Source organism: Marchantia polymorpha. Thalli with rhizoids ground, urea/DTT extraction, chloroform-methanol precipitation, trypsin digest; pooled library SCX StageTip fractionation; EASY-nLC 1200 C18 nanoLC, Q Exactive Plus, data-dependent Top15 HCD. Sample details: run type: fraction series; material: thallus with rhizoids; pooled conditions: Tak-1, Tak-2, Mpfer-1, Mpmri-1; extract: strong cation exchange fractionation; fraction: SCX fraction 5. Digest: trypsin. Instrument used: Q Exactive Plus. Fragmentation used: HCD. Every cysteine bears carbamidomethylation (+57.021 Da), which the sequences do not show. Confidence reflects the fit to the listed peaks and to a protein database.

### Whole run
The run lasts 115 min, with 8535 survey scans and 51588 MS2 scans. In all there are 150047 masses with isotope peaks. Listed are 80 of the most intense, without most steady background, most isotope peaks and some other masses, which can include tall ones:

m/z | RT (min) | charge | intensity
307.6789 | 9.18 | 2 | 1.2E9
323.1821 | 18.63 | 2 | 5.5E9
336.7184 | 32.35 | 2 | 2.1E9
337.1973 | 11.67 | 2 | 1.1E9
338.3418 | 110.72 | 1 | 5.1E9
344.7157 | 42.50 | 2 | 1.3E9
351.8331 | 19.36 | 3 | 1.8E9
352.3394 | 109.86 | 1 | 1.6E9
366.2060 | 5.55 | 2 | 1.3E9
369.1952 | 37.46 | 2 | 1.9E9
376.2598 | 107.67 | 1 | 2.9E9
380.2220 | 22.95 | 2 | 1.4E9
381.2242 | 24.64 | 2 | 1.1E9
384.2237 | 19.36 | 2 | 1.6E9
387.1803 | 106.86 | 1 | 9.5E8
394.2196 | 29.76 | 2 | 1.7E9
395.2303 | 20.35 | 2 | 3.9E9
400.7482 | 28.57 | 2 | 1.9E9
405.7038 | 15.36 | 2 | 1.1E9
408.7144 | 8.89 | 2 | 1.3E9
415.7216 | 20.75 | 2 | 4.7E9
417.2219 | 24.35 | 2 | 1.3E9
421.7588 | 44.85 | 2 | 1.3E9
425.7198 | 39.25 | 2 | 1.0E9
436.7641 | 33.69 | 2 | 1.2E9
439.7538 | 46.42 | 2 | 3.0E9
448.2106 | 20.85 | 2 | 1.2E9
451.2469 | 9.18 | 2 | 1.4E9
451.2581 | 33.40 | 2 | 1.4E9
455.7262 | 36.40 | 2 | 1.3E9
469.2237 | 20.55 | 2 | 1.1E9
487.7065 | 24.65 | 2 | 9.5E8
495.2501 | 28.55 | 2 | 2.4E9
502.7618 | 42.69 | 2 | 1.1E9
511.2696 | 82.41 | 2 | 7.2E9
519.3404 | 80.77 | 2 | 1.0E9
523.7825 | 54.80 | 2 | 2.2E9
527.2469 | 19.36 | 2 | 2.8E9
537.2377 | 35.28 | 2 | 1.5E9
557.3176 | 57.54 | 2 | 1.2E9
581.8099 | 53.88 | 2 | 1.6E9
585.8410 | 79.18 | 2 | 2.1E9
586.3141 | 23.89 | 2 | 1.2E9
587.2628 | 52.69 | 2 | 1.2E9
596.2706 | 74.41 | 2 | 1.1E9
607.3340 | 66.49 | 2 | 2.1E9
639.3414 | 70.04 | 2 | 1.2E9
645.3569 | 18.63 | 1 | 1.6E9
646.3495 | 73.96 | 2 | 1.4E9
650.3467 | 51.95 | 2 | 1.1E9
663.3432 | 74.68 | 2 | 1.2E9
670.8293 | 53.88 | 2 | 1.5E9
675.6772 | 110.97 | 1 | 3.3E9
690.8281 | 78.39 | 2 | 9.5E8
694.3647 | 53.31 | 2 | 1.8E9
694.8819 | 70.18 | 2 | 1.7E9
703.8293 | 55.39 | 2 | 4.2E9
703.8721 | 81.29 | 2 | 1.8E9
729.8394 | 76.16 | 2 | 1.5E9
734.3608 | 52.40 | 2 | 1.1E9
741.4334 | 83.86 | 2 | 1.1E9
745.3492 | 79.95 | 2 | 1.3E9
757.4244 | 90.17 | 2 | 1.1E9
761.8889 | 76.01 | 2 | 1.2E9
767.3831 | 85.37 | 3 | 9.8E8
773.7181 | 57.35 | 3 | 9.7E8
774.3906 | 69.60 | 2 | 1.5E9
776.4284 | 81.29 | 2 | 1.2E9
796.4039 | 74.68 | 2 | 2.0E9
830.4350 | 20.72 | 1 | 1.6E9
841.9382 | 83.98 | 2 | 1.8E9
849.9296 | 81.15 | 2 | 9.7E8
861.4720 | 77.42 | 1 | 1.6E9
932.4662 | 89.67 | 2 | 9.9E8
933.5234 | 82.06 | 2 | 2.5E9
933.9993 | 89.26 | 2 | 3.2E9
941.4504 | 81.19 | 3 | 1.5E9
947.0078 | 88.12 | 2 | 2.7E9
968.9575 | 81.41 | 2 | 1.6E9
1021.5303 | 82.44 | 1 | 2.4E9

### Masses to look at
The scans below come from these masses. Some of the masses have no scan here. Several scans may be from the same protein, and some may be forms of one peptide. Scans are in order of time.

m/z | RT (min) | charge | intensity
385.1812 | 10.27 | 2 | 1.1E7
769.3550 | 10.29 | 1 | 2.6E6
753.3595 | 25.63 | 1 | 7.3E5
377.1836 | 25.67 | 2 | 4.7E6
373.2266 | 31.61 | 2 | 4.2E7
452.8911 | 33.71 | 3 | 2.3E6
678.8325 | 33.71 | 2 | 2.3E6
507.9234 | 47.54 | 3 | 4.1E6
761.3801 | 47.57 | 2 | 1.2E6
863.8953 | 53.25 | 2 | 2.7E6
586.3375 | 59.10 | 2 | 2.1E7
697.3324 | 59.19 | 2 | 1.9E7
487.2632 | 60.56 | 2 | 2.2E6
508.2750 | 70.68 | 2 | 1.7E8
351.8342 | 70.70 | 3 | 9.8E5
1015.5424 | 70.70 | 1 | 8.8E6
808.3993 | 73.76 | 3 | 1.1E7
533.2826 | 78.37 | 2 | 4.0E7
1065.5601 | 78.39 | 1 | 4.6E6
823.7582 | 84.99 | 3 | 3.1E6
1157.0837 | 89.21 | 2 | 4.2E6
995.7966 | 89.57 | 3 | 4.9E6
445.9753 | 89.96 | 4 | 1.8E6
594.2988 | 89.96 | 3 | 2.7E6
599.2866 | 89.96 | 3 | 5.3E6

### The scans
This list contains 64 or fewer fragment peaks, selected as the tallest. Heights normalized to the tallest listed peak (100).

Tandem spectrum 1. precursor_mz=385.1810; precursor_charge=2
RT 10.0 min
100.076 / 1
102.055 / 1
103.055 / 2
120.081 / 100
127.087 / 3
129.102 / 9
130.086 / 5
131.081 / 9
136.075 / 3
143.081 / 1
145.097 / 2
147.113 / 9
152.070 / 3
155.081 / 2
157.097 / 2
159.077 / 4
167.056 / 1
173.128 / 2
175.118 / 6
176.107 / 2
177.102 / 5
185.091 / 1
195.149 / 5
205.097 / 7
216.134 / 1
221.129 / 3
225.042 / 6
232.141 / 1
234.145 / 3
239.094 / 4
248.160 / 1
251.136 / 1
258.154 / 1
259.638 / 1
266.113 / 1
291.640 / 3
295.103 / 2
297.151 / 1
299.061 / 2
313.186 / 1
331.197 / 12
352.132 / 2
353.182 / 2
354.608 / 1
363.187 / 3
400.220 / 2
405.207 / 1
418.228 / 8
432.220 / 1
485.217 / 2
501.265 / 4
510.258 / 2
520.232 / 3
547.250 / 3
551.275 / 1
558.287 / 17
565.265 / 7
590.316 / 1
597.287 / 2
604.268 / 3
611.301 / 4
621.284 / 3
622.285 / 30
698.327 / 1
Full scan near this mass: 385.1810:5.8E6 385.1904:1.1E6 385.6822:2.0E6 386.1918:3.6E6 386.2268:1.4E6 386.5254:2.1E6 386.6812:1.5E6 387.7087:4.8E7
Peak labels: {"y1 +K": 147.11, "y2 +S": 234.15, "y3 +P": 331.20, "y4 +S": 418.23, "y5 +M[Oxidation]": 565.27, "y6 +G": 622.29, "b2 +FG": 205.10, "b3 +M[Oxidation]": 352.13, "y1-H2O": 129.10, "y1-NH3": 130.09, "y2-H2O": 216.13, "y3-H2O": 313.19, "y4-H2O": 400.22, "y5-CH4SO": 501.27, "y5-H2O": 547.25, "y6-CH4SO": 558.29, "y6-H2O": 604.27, "a2": 177.10, "precursor-CH4SO(2+)": 353.18, "internal SP-CO": 157.10, "internal SP": 185.09, "F immonium": 120.08}
Possible sequences:
1. FGM[Oxidation]SPSK (high)
From: Uncharacterized protein (AXG93_1200s1510, A0A176WJS4)

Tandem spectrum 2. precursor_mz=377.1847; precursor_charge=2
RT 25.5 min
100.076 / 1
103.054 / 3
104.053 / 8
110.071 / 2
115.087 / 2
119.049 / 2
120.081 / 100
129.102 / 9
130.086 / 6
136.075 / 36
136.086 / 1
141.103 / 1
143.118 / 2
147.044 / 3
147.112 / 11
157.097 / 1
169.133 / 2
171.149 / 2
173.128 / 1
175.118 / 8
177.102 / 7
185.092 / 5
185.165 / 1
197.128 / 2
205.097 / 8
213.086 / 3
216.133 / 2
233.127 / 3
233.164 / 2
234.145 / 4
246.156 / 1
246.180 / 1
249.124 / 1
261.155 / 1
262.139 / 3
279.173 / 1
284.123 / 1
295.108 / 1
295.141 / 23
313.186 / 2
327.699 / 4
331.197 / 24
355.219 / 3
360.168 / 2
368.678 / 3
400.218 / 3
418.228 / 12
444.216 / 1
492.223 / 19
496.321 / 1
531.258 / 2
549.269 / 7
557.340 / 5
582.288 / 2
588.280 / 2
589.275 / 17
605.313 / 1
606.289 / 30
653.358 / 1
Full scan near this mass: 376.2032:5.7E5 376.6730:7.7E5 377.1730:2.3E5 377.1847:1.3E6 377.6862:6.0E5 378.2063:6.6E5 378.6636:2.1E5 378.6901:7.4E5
Against scan 1, this peptide measures about 15.99 Da lighter. The peaks in common include scan 1's b2, y1, y2, y3 and y4. Moved by the same mass: scan 1's y5 to 549.27, y6 to 606.29.
Peak labels: {"y1 +K": 147.11, "y2 +S": 234.15, "y3 +P": 331.20, "y4 +S": 418.23, "y5 +M": 549.27, "y6 +G": 606.29, "b2 +FG": 205.10, "y1-H2O": 129.10, "y1-NH3": 130.09, "y2-H2O": 216.13, "y3-H2O": 313.19, "y4-H2O": 400.22, "y5-H2O": 531.26, "y6-H2O": 588.28, "a2": 177.10, "internal SP-CO": 157.10, "internal SP": 185.09, "M immonium": 104.05, "F immonium": 120.08}
Possible sequences:
1. FGMSPSK (high)
From: Uncharacterized protein (AXG93_1200s1510, A0A176WJS4)

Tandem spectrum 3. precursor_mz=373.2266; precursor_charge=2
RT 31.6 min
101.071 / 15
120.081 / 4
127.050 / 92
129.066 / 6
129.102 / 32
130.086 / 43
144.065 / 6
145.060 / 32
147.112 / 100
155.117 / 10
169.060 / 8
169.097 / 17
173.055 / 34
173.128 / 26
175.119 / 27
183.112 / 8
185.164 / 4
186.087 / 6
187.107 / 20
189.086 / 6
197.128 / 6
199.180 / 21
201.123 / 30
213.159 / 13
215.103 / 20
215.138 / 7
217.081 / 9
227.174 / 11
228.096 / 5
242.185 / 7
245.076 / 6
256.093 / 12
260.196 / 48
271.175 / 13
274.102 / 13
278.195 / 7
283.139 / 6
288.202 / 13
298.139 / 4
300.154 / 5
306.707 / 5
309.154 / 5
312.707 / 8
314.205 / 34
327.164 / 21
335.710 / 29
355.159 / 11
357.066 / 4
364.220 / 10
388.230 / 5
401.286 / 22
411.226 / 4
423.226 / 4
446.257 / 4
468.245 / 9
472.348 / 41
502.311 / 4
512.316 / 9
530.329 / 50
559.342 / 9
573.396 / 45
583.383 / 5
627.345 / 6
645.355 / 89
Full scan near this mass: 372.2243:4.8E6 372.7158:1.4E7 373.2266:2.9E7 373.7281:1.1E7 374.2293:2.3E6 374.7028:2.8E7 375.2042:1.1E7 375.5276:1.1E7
Peak labels: {"y1 +K": 147.11, "y2 +I": 260.20, "y4 +VL": 472.35, "y5 +T": 573.40, "b2 +GD": 173.06, "b3 +T": 274.10, "y1-H2O": 129.10, "y1-NH3": 130.09, "y2-H2O": 242.19, "y5-H2O(2+)": 278.20, "y6-H2O(2+)": 335.71, "b3-H2O": 256.09, "b4-H2O": 355.16, "b5-H2O": 468.25, "a2": 145.06, "precursor-H2O(2+)": 364.22, "internal TVL": 314.21}
Possible sequences:
1. GDTVLIK (medium)
From: Uncharacterized protein (AXG93_1200s1510, A0A176WJS4), if the peptide is right

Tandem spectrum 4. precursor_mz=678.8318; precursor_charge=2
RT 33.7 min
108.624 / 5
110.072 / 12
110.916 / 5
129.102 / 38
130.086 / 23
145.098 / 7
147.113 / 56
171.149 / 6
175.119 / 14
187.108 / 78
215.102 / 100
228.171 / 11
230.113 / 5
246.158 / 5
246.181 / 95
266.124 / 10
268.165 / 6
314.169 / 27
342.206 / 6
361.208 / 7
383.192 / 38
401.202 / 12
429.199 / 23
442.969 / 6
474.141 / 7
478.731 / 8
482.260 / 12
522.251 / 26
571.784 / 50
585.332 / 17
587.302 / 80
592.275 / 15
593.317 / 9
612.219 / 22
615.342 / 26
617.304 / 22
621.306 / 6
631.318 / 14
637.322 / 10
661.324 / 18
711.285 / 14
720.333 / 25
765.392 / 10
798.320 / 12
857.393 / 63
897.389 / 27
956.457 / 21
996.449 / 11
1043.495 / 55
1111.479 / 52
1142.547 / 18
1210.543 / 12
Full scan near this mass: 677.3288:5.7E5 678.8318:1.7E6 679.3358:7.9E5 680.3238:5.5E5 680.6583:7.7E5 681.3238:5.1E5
Peak labels: {"y1 +K": 147.11, "y2 +V": 246.18, "y3 +D": 361.21, "y5 +CA": 592.28, "y6 +Q": 720.33, "y7 +H": 857.39, "y7(2+)": 429.20, "y8 +V": 956.46, "y8(2+)": 478.73, "y9 +S": 1043.50, "y9(2+)": 522.25, "y10 +V": 1142.55, "y10(2+)": 571.78, "b2 +DV": 215.10, "b3 +V": 314.17, "b4 +S": 401.20, "b6 +VH": 637.32, "b7 +Q": 765.39, "b7(2+)": 383.19, "b9 +CA": 996.45, "b10 +D": 1111.48, "b11 +V": 1210.54, "y1-H2O": 129.10, "y1-NH3": 130.09, "y2-H2O": 228.17, "b5-H2O": 482.26, "a2": 187.11, "internal HQ": 266.12, "H immonium": 110.07}
Possible sequences:
1. DVVSVHQCADVK (high)
From: Uncharacterized protein (AXG93_1200s1510, A0A176WJS4)

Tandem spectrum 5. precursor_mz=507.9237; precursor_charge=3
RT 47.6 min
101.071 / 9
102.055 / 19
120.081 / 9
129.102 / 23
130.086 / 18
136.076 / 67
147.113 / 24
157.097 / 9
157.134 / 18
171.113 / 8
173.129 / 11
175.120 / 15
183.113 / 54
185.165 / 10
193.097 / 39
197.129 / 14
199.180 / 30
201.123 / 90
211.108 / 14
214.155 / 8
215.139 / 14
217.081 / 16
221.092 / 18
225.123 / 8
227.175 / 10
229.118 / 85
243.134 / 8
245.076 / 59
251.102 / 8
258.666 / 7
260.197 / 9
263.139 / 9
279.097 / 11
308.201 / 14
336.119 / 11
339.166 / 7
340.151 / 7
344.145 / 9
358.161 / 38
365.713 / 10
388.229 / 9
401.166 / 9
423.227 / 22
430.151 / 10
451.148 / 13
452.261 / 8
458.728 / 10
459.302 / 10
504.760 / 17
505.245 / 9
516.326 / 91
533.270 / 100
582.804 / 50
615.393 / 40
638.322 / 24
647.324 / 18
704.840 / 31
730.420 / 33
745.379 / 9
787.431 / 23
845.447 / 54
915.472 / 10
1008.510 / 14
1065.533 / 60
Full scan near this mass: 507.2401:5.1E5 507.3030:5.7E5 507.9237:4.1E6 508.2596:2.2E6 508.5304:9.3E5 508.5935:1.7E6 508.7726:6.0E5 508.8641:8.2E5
Peak labels: {"y1 +K": 147.11, "y4 +GVR": 459.30, "y5 +G": 516.33, "y5(2+)": 258.67, "y6 +V": 615.39, "y6(2+)": 308.20, "y7 +D": 730.42, "y7(2+)": 365.71, "y8 +D": 845.45, "y8(2+)": 423.23, "y9 +Y": 1008.51, "y9(2+)": 504.76, "y10 +G": 1065.53, "y10(2+)": 533.27, "y11(2+) +V": 582.80, "y12(2+) +E": 647.32, "y13(2+) +D": 704.84, "b2 +LD": 229.12, "b3 +E": 358.16, "y1-H2O": 129.10, "y1-NH3": 130.09, "y12-H2O(2+)": 638.32, "b2-H2O": 211.11, "b3-H2O": 340.15, "a2": 201.12, "internal VG": 157.10, "internal GY-CO": 193.10, "internal DE-CO": 217.08, "internal GY": 221.09, "internal DE": 245.08, "internal YD-CO": 251.10, "internal YD": 279.10, "internal GYD": 336.12, "internal DEV": 344.15, "internal DEVG": 401.17, "internal GYDD": 451.15, "E immonium": 102.06, "Y immonium": 136.08}
Possible sequences:
1. LDEVGYDDVGGVRK (high)
From: a variant or close relative of Uncharacterized protein (AXG93_1200s1510, A0A176WJS4)

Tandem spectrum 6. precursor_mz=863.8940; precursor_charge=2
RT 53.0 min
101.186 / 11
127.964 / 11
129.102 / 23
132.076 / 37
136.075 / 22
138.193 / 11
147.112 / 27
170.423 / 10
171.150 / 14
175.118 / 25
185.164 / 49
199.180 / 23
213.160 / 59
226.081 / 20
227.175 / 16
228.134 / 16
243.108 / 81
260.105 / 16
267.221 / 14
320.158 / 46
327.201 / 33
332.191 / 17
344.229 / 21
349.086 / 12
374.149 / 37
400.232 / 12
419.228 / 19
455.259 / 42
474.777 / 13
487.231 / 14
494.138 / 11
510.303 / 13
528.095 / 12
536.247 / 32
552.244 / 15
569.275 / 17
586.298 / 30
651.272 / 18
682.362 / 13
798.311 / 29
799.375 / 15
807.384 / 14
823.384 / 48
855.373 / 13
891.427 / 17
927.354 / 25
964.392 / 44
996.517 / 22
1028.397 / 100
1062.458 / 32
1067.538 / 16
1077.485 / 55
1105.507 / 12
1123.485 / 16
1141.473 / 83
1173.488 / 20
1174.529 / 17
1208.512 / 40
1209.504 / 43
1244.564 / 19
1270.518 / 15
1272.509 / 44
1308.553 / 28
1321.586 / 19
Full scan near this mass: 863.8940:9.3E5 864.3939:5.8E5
Peak labels: {"y1 +K": 147.11, "y3 +NA": 332.19, "y5 +GM[Oxidation]": 536.25, "y6 +D": 651.27, "y7 +M[Oxidation]": 798.31, "y8 +E": 927.35, "y9 +T": 1028.40, "y10 +L": 1141.47, "y11 +M": 1272.51, "b2 +VL": 213.16, "b3 +N": 327.20, "b4 +Q": 455.26, "b5 +M": 586.30, "y1-H2O": 129.10, "y10-CH4SO": 1077.49, "y10-H2O": 1123.49, "b5-NH3": 569.28, "b6-NH3": 682.36, "a2": 185.16, "precursor-NH3(2+)": 855.37, "internal NQM": 374.15, "internal LNQM": 487.23}
Possible sequences:
1. VLNQMLTEM[Oxidation]DGM[Oxidation]NAK (low)
2. VLNQMITEM[Oxidation]DGM[Oxidation]NAK (low)
The sequence fits with Ile and with Leu.
From: a variant or close relative of Uncharacterized protein (AXG93_1200s1510, A0A176WJS4)

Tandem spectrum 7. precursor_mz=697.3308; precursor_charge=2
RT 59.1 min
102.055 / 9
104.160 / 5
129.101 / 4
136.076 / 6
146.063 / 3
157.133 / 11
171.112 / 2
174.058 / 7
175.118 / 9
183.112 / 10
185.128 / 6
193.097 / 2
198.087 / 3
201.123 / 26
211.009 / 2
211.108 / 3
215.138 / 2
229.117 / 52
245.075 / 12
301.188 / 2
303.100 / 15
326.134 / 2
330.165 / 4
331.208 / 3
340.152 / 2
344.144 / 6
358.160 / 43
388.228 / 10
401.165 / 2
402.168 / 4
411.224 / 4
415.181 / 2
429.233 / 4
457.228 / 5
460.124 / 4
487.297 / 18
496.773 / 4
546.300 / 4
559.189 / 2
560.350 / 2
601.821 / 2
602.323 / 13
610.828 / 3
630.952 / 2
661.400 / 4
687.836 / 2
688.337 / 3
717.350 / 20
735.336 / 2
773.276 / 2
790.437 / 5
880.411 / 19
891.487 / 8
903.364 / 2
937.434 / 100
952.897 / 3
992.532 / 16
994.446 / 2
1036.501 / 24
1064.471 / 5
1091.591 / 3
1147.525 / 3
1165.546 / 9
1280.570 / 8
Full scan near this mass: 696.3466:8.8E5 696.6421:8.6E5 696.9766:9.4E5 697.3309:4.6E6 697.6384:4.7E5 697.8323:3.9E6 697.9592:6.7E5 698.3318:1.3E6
Against scan 5, the neutral mass is about 128.10 Da lighter. Shared peaks include that scan's b2 and b3. Shifted by that mass: scan 5's y4 to 331.21 (y3 here), y5 to 388.23 (y4 here), y6 to 487.30 (y5 here), y7 to 602.32 (y6 here), y8 to 717.35 (y7 here).
Peak labels: {"y1 +R": 175.12, "y3 +GV": 331.21, "y4 +G": 388.23, "y5 +V": 487.30, "y6 +D": 602.32, "y7 +D": 717.35, "y8 +Y": 880.41, "y9 +G": 937.43, "y10 +V": 1036.50, "y11 +E": 1165.55, "y12 +D": 1280.57, "b2 +LD": 229.12, "b3 +E": 358.16, "b4 +V": 457.23, "y11-H2O": 1147.53, "b2-H2O": 211.11, "b3-H2O": 340.15, "a2": 201.12, "a3": 330.17, "a4": 429.23, "internal DE": 245.08, "internal DEV-H2O": 326.13, "internal DEV": 344.14, "internal DEVG": 401.17, "E immonium": 102.06, "Y immonium": 136.08}
Possible sequences:
1. LDEVGYDDVGGVR (high)
From: Uncharacterized protein (AXG93_1200s1510, A0A176WJS4)

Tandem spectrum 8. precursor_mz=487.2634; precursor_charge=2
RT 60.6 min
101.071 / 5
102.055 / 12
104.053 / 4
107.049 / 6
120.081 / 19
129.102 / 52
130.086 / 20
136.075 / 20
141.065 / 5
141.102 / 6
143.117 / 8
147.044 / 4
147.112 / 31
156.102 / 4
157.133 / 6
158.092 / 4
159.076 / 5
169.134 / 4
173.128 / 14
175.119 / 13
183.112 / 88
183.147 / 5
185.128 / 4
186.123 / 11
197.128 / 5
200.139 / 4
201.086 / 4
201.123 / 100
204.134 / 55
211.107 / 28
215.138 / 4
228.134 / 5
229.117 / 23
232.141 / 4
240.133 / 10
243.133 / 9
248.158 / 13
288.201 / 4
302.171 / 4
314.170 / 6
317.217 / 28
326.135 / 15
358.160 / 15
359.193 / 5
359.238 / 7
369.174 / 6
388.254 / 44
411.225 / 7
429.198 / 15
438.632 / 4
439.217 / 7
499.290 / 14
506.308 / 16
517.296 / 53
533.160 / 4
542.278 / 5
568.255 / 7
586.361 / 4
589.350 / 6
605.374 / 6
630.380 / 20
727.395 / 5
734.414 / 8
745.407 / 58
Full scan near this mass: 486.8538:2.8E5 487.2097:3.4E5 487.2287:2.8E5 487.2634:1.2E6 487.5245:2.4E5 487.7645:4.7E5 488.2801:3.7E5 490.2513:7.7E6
Peak labels: {"y1 +K": 147.11, "y2 +G": 204.13, "y3 +L": 317.22, "y4 +A": 388.25, "y5 +E": 517.30, "y6 +L": 630.38, "y7 +D": 745.41, "b2 +EV": 229.12, "y1-H2O": 129.10, "y1-NH3": 130.09, "y2-H2O": 186.12, "y5-H2O": 499.29, "y7-H2O": 727.40, "b2-H2O": 211.11, "b3-H2O": 326.14, "b4-H2O": 439.22, "b5-H2O": 568.26, "a1": 102.06, "a2": 201.12, "internal AL-CO": 157.13, "internal AL": 185.13, "internal EA": 201.09, "internal LE-CO": 215.14, "internal LE": 243.13, "internal LEA": 314.17, "internal DLE": 358.16, "internal DLEA": 429.20}
Possible sequences:
1. EVDLEALGK (high)
From: a variant or close relative of Uncharacterized protein (AXG93_1200s1510, A0A176WJS4)

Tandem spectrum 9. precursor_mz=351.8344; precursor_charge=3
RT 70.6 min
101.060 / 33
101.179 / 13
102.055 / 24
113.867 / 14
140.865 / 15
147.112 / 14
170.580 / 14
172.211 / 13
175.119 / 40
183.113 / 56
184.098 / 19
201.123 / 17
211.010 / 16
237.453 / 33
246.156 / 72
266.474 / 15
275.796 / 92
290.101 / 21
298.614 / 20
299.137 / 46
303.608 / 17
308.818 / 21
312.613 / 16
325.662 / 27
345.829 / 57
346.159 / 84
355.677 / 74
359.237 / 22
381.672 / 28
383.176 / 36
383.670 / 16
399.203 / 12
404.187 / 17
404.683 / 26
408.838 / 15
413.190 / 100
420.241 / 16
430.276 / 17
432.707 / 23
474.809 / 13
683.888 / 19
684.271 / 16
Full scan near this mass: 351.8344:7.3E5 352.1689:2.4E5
Peak labels: {"y1 +R": 175.12, "y2 +A": 246.16, "y3 +L": 359.24, "y4 +A": 430.28, "y5(2+) +E[Cation:Ca]": 299.14, "y6(2+) +L": 355.68, "y6(3+)": 237.45, "y7(2+) +D": 413.19, "y7(3+)": 275.80, "y8(3+) +V": 308.82, "y7-H2O(2+)": 404.19, "y7-NH3(2+)": 404.68, "a1": 102.06, "a2": 201.12, "precursor-H2O(3+)": 345.83, "precursor-NH3(3+)": 346.16}
Possible sequences:
1. EVDLEALAR plus a calcium ion in place of two protons (+37.947 Da), site not determined (fairly high)
From: Uncharacterized protein (AXG93_1200s1510, A0A176WJS4)

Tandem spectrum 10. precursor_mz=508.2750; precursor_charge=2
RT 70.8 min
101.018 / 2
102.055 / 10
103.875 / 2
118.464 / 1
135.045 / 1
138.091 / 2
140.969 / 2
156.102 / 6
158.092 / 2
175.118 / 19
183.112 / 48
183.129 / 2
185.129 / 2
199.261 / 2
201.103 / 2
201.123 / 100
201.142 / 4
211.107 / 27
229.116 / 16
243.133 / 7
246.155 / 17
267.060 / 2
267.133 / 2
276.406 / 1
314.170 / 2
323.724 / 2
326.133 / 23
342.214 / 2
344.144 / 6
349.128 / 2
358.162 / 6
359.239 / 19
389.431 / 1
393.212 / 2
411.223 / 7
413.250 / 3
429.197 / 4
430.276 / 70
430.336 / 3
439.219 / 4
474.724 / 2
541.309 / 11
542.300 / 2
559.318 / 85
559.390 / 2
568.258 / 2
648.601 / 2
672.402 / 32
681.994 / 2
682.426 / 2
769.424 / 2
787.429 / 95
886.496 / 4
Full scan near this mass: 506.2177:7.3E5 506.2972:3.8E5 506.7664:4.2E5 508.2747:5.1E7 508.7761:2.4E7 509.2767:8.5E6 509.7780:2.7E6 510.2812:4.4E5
Relative to scan 9, this peptide measures about 37.95 Da lighter. Shared peaks include that scan's y1, y2, y3 and y4.
Peak labels: {"y1 +R": 175.12, "y2 +A": 246.16, "y3 +L": 359.24, "y4 +A": 430.28, "y5 +E": 559.32, "y6 +L": 672.40, "y7 +D": 787.43, "y8 +V": 886.50, "b2 +EV": 229.12, "b3 +D": 344.14, "y1-NH3": 158.09, "y3-NH3": 342.21, "y4-NH3": 413.25, "y5-H2O": 541.31, "y7-H2O": 769.42, "b2-H2O": 211.11, "b3-H2O": 326.13, "b4-H2O": 439.22, "b5-H2O": 568.26, "a1": 102.06, "a2": 201.12, "internal AL": 185.13, "internal LE": 243.13, "internal LEA": 314.17, "internal DLE": 358.16, "internal DLEA": 429.20}
Possible sequences:
1. EVDLEALAR (high)
From: Uncharacterized protein (AXG93_1200s1510, A0A176WJS4)

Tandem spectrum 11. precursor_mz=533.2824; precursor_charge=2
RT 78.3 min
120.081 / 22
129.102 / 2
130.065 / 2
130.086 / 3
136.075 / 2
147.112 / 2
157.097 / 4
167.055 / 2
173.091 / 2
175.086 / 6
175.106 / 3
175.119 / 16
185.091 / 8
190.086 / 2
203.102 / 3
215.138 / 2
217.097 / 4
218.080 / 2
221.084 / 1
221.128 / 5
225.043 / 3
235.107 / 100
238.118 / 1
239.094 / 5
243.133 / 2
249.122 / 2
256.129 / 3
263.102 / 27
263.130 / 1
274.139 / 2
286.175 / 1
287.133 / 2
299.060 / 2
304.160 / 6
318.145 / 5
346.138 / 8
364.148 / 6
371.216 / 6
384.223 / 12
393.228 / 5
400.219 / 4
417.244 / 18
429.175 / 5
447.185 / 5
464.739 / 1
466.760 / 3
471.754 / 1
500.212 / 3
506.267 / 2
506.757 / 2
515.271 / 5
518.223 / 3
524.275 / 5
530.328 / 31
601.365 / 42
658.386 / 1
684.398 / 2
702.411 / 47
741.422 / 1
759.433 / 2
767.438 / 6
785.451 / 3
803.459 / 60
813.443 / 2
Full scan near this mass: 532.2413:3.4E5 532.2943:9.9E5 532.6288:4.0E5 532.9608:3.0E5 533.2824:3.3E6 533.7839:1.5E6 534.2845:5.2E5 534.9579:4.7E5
Peak labels: {"y1 +R": 175.12, "y2 +E": 304.16, "y3 +L": 417.24, "y4 +I": 530.33, "y5 +A": 601.37, "y6 +T": 702.41, "y7 +T": 803.46, "b2 +DF": 263.10, "b3 +T": 364.15, "y2-NH3": 287.13, "y3-NH3": 400.22, "y6-H2O": 684.40, "y7-H2O": 785.45, "y7-H2O(2+)": 393.23, "y8-H2O(2+)": 466.76, "b3-H2O": 346.14, "b4-H2O": 447.19, "b5-H2O": 518.22, "a2": 235.11, "precursor-H2O(2+)": 524.28, "internal TA": 173.09, "internal TT-CO": 175.11, "internal TT-H2O": 185.09, "internal TT": 203.10, "internal LE-CO": 215.14, "internal FT-CO": 221.13, "internal LE": 243.13, "internal FT": 249.12, "internal TTA-H2O": 256.13, "internal TTA": 274.14, "internal TAI": 286.18, "F immonium": 120.08}
Possible sequences:
1. DFTTAILER (high)
From: Uncharacterized protein (AXG93_1200s1510, A0A176WJS4)

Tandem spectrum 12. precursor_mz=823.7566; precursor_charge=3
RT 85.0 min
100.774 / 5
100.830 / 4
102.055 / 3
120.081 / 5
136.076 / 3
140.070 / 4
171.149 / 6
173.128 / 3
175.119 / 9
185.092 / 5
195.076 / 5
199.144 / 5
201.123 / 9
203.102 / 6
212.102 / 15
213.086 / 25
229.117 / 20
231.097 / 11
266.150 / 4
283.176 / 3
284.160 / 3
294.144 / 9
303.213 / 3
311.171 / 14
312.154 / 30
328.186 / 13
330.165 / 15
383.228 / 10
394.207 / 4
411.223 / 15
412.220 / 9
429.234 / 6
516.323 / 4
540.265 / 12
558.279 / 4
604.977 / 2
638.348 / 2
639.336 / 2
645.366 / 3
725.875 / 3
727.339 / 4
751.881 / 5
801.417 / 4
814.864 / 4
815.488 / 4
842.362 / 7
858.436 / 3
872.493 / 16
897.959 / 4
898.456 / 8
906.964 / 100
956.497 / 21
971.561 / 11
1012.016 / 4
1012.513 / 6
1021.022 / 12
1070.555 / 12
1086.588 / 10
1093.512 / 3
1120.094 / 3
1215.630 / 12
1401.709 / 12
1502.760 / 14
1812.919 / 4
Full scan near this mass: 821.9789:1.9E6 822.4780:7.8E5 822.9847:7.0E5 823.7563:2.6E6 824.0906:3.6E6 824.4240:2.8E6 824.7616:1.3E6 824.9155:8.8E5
Peak labels: {"y1 +R": 175.12, "y2 +K": 303.21, "y4 +NV": 516.32, "y5 +E": 645.37, "y8 +GGL": 872.49, "y9 +V": 971.56, "y10 +D": 1086.59, "y11 +E": 1215.63, "y12 +W": 1401.71, "y13 +T": 1502.76, "y13(2+)": 751.88, "y14(2+) +V": 801.42, "y15(2+) +N": 858.44, "y16 +P": 1812.92, "y16(2+)": 906.96, "y17(2+) +V": 956.50, "y18(2+) +E": 1021.02, "y19(2+) +V": 1070.56, "y20(2+) +V": 1120.09, "b2 +ET": 231.10, "b3 +V": 330.17, "b4 +V": 429.23, "b5 +E": 558.28, "y16-H2O(2+)": 897.96, "y16-NH3(2+)": 898.46, "y18-H2O(2+)": 1012.02, "y18-NH3(2+)": 1012.51, "b2-H2O": 213.09, "b3-H2O": 312.15, "b4-H2O": 411.22, "b5-H2O": 540.27, "b6-H2O": 639.34, "a1": 102.06, "a2": 203.10, "internal VV-CO": 171.15, "internal TV-CO": 173.13, "internal VV": 199.14, "internal TV": 201.12, "internal PN": 212.10, "internal VE": 229.12, "internal VPN": 311.17, "internal VVE": 328.19, "internal PNVT": 412.22, "internal PNVTWE": 727.34}
Possible sequences:
1. ETVVEVPNVTWEDVGGLENVKR (high)
From: Uncharacterized protein (AXG93_1200s1510, A0A176WJS4)

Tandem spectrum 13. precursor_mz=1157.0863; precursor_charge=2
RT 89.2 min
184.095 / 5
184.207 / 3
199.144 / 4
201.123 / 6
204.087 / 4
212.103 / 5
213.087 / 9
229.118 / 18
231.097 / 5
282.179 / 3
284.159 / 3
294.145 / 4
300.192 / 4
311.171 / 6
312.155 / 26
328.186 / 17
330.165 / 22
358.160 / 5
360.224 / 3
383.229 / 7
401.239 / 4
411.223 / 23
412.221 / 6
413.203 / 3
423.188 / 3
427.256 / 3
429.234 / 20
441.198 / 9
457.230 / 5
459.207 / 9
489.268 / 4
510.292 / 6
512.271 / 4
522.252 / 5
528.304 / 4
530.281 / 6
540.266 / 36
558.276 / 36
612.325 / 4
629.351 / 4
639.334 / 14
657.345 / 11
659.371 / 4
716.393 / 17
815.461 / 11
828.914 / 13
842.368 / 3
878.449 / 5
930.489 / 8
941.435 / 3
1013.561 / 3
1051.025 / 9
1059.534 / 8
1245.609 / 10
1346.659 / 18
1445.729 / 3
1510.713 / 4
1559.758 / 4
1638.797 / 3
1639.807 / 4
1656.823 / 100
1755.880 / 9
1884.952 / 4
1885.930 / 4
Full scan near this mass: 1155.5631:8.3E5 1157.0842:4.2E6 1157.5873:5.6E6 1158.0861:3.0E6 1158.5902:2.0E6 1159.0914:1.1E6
Against scan 12, this peptide measures about 156.09 Da lighter. Shared peaks include scan 12's b2, b3, b4 and b5. Moved by the same mass: scan 12's y4 to 360.22 (y3 here), y5 to 489.27 (y4 here), y8 to 716.39 (y7 here), y9 to 815.46 (y8 here), y10 to 930.49 (y9 here).
Peak labels: {"y3 +NVK": 360.22, "y4 +E": 489.27, "y6 +GL": 659.37, "y7 +G": 716.39, "y8 +V": 815.46, "y9 +D": 930.49, "y10 +E": 1059.53, "y11 +W": 1245.61, "y12 +T": 1346.66, "y13 +V": 1445.73, "y14 +N": 1559.76, "y15 +P": 1656.82, "y15(2+)": 828.91, "y16 +V": 1755.88, "y16(2+)": 878.45, "b2 +ET": 231.10, "b3 +V": 330.17, "b4 +V": 429.23, "b5 +E": 558.28, "b6 +V": 657.35, "y15-H2O": 1638.80, "y15-NH3": 1639.81, "b2-H2O": 213.09, "b3-H2O": 312.16, "b4-H2O": 411.22, "b5-H2O": 540.27, "b6-H2O": 639.33, "a4": 401.24, "a5": 530.28, "a6": 629.35, "internal VV": 199.14, "internal TV": 201.12, "internal PN": 212.10, "internal VE": 229.12, "internal TVV-H2O": 282.18, "internal TVV": 300.19, "internal VPN": 311.17, "internal VVE": 328.19, "internal PNVT": 412.22, "internal VVEV": 427.26}
Possible sequences:
1. ETVVEVPNVTWEDVGGLENVK (high)
From: Uncharacterized protein (AXG93_1200s1510, A0A176WJS4)

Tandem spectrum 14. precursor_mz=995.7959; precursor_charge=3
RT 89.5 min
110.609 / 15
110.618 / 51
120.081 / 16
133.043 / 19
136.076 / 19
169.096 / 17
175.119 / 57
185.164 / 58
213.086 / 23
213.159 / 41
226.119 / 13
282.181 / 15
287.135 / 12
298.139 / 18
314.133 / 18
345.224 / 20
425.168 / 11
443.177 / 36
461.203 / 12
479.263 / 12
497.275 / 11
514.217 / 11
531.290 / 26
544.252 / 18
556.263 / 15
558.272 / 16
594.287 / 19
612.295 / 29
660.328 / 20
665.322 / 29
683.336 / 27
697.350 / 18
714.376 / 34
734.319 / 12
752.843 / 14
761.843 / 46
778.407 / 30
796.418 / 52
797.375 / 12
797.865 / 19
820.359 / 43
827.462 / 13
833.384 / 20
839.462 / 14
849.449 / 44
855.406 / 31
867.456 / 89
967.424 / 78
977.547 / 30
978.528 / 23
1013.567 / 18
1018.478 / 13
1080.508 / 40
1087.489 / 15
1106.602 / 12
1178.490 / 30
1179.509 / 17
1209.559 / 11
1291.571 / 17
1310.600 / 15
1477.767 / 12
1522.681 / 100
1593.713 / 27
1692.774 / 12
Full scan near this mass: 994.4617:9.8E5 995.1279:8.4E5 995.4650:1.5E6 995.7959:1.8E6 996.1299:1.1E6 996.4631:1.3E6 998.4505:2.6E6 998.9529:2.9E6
Peak labels: {"y1 +R": 175.12, "y3 +AV": 345.22, "y5 +GE": 531.29, "y6 +E": 660.33, "y7 +C": 820.36, "y8 +F": 967.42, "y9 +I": 1080.51, "y10 +E": 1209.56, "y11 +T": 1310.60, "y13 +PD": 1522.68, "y13(2+)": 761.84, "y14 +A": 1593.71, "y15 +V": 1692.77, "b2 +VI": 213.16, "b5 +ETD": 558.27, "b8 +PAE": 855.41, "b9 +Y": 1018.48, "b10 +C": 1178.49, "b11 +I": 1291.57, "y13-H2O(2+)": 752.84, "a2": 185.16, "internal PA": 169.10, "internal DP": 213.09, "internal PAE": 298.14, "internal TDP": 314.13, "internal ETDP": 443.18, "internal PAEY": 461.20, "internal PDTEI": 556.26, "internal PAEYCI": 734.32, "F immonium": 120.08, "C(cam) immonium": 133.04, "Y immonium": 136.08}
Possible sequences:
1. VIETDPAEYCIVAPDTEIFCEGEAVR picked at isotope +2 (high)
From: Uncharacterized protein (AXG93_1200s1510, A0A176WJS4)

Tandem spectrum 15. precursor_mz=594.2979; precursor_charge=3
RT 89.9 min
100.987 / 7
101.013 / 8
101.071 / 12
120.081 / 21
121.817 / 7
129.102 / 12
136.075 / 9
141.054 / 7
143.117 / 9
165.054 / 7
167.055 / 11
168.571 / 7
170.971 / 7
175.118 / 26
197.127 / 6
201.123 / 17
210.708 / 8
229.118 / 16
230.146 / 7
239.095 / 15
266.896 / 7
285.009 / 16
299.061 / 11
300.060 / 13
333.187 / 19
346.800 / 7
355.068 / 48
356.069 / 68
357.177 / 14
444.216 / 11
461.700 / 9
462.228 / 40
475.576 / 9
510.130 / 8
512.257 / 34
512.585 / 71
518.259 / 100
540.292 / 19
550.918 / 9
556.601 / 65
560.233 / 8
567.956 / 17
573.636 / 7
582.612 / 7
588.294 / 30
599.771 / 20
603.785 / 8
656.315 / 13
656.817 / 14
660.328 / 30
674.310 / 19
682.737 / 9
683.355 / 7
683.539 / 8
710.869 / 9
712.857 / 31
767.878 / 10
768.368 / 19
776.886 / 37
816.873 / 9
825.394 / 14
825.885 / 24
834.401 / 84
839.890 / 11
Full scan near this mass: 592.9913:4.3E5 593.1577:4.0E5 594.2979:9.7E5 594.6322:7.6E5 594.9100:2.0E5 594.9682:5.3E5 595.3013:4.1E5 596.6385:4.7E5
Peak labels: {"y1 +R": 175.12, "y3 +AS": 333.19, "y4 +E": 462.23, "y8(2+)": 461.70, "y10(2+) +YI": 599.77, "y11(2+) +I": 656.32, "y12(2+) +L": 712.86, "y12(3+)": 475.58, "y13(2+) +Q": 776.89, "y13(3+)": 518.26, "y14(2+) +D": 834.40, "y14(3+)": 556.60, "b2 +LD": 229.12, "b3 +Q": 357.18, "y4-H2O": 444.22, "y13-H2O(2+)": 767.88, "y13-NH3(2+)": 768.37, "y14-H2O(2+)": 825.39, "y14-NH3(2+)": 825.89, "a2": 201.12, "precursor-H2O(3+)": 588.29, "Q immonium": 101.07, "Y immonium": 136.08, "y11(2+) M+1": 656.82}
Possible sequences:
1. LDQLIYIPLPDEASR with a calcium ion in place of two protons (+37.947 Da); the site is not settled (fairly high)
From: Uncharacterized protein (AXG93_1200s1510, A0A176WJS4)

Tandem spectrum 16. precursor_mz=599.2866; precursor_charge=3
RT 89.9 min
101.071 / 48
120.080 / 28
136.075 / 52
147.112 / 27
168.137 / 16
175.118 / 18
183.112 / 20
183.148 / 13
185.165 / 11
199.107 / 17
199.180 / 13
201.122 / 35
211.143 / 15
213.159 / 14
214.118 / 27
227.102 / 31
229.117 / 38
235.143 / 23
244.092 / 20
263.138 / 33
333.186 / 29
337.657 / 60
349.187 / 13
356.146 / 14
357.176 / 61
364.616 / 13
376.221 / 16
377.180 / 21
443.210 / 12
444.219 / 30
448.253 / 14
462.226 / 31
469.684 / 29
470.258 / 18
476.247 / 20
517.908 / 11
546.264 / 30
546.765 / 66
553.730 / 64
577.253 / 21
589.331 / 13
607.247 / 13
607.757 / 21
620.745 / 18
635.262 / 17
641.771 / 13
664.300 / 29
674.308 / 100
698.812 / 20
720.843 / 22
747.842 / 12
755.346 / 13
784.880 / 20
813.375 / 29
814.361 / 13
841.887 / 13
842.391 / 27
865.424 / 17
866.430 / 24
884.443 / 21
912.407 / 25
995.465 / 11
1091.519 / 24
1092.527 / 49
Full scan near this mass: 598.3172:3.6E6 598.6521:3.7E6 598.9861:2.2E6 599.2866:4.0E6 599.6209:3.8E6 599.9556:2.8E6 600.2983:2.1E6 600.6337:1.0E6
Peak labels: none made
Possible sequences: not identified

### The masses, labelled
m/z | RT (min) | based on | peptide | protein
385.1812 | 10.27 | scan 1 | FGM[Oxidation]SPSK | Uncharacterized protein (A0A176WJS4)
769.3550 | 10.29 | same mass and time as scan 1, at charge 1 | FGM[Oxidation]SPSK | Uncharacterized protein (A0A176WJS4)
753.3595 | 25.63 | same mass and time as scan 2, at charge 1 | FGMSPSK | Uncharacterized protein (A0A176WJS4)
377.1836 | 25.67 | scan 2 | FGMSPSK | Uncharacterized protein (A0A176WJS4)
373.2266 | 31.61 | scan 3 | GDTVLIK (uncertain) | Uncharacterized protein (A0A176WJS4), if the peptide is right
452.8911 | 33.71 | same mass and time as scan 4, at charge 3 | DVVSVHQCADVK | Uncharacterized protein (A0A176WJS4)
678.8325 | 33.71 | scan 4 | DVVSVHQCADVK | Uncharacterized protein (A0A176WJS4)
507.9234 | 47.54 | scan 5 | LDEVGYDDVGGVRK | a variant or close relative of Uncharacterized protein (A0A176WJS4)
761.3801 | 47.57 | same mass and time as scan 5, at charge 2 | LDEVGYDDVGGVRK | a variant or close relative of Uncharacterized protein (A0A176WJS4)
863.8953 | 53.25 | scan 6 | VLNQMLTEM[Oxidation]DGM[Oxidation]NAK (I or L uncertain) | a variant or close relative of Uncharacterized protein (A0A176WJS4)
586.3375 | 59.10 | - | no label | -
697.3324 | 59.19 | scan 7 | LDEVGYDDVGGVR | Uncharacterized protein (A0A176WJS4)
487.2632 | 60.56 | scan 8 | EVDLEALGK | a variant or close relative of Uncharacterized protein (A0A176WJS4)
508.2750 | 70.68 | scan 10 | EVDLEALAR | Uncharacterized protein (A0A176WJS4)
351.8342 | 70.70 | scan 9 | EVDLEALAR, carrying a calcium ion in place of two protons (+37.947 Da) at an undetermined site | Uncharacterized protein (A0A176WJS4)
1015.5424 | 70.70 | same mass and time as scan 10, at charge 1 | EVDLEALAR | Uncharacterized protein (A0A176WJS4)
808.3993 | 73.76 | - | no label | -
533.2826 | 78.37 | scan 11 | DFTTAILER | Uncharacterized protein (A0A176WJS4)
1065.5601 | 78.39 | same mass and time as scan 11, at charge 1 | DFTTAILER | Uncharacterized protein (A0A176WJS4)
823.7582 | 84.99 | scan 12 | ETVVEVPNVTWEDVGGLENVKR | Uncharacterized protein (A0A176WJS4)
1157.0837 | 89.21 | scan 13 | ETVVEVPNVTWEDVGGLENVK | Uncharacterized protein (A0A176WJS4)
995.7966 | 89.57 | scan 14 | VIETDPAEYCIVAPDTEIFCEGEAVR picked at isotope +2 | Uncharacterized protein (A0A176WJS4)
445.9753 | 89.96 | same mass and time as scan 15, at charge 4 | LDQLIYIPLPDEASR with a calcium ion in place of two protons (+37.947 Da) (unlocalised) | Uncharacterized protein (A0A176WJS4)
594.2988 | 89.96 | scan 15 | LDQLIYIPLPDEASR, carrying a calcium ion in place of two protons (+37.947 Da) at an undetermined site | Uncharacterized protein (A0A176WJS4)
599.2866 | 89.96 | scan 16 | no label | -

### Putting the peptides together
- Scans 1, 2, 4, 5, 6, 7, 8, 9, 10, 11, 12, 13, 14 and 15: 12 peptides of Uncharacterized protein (AXG93_1200s1510, A0A176WJS4) or of its close relatives. Scan 3 may belong here too.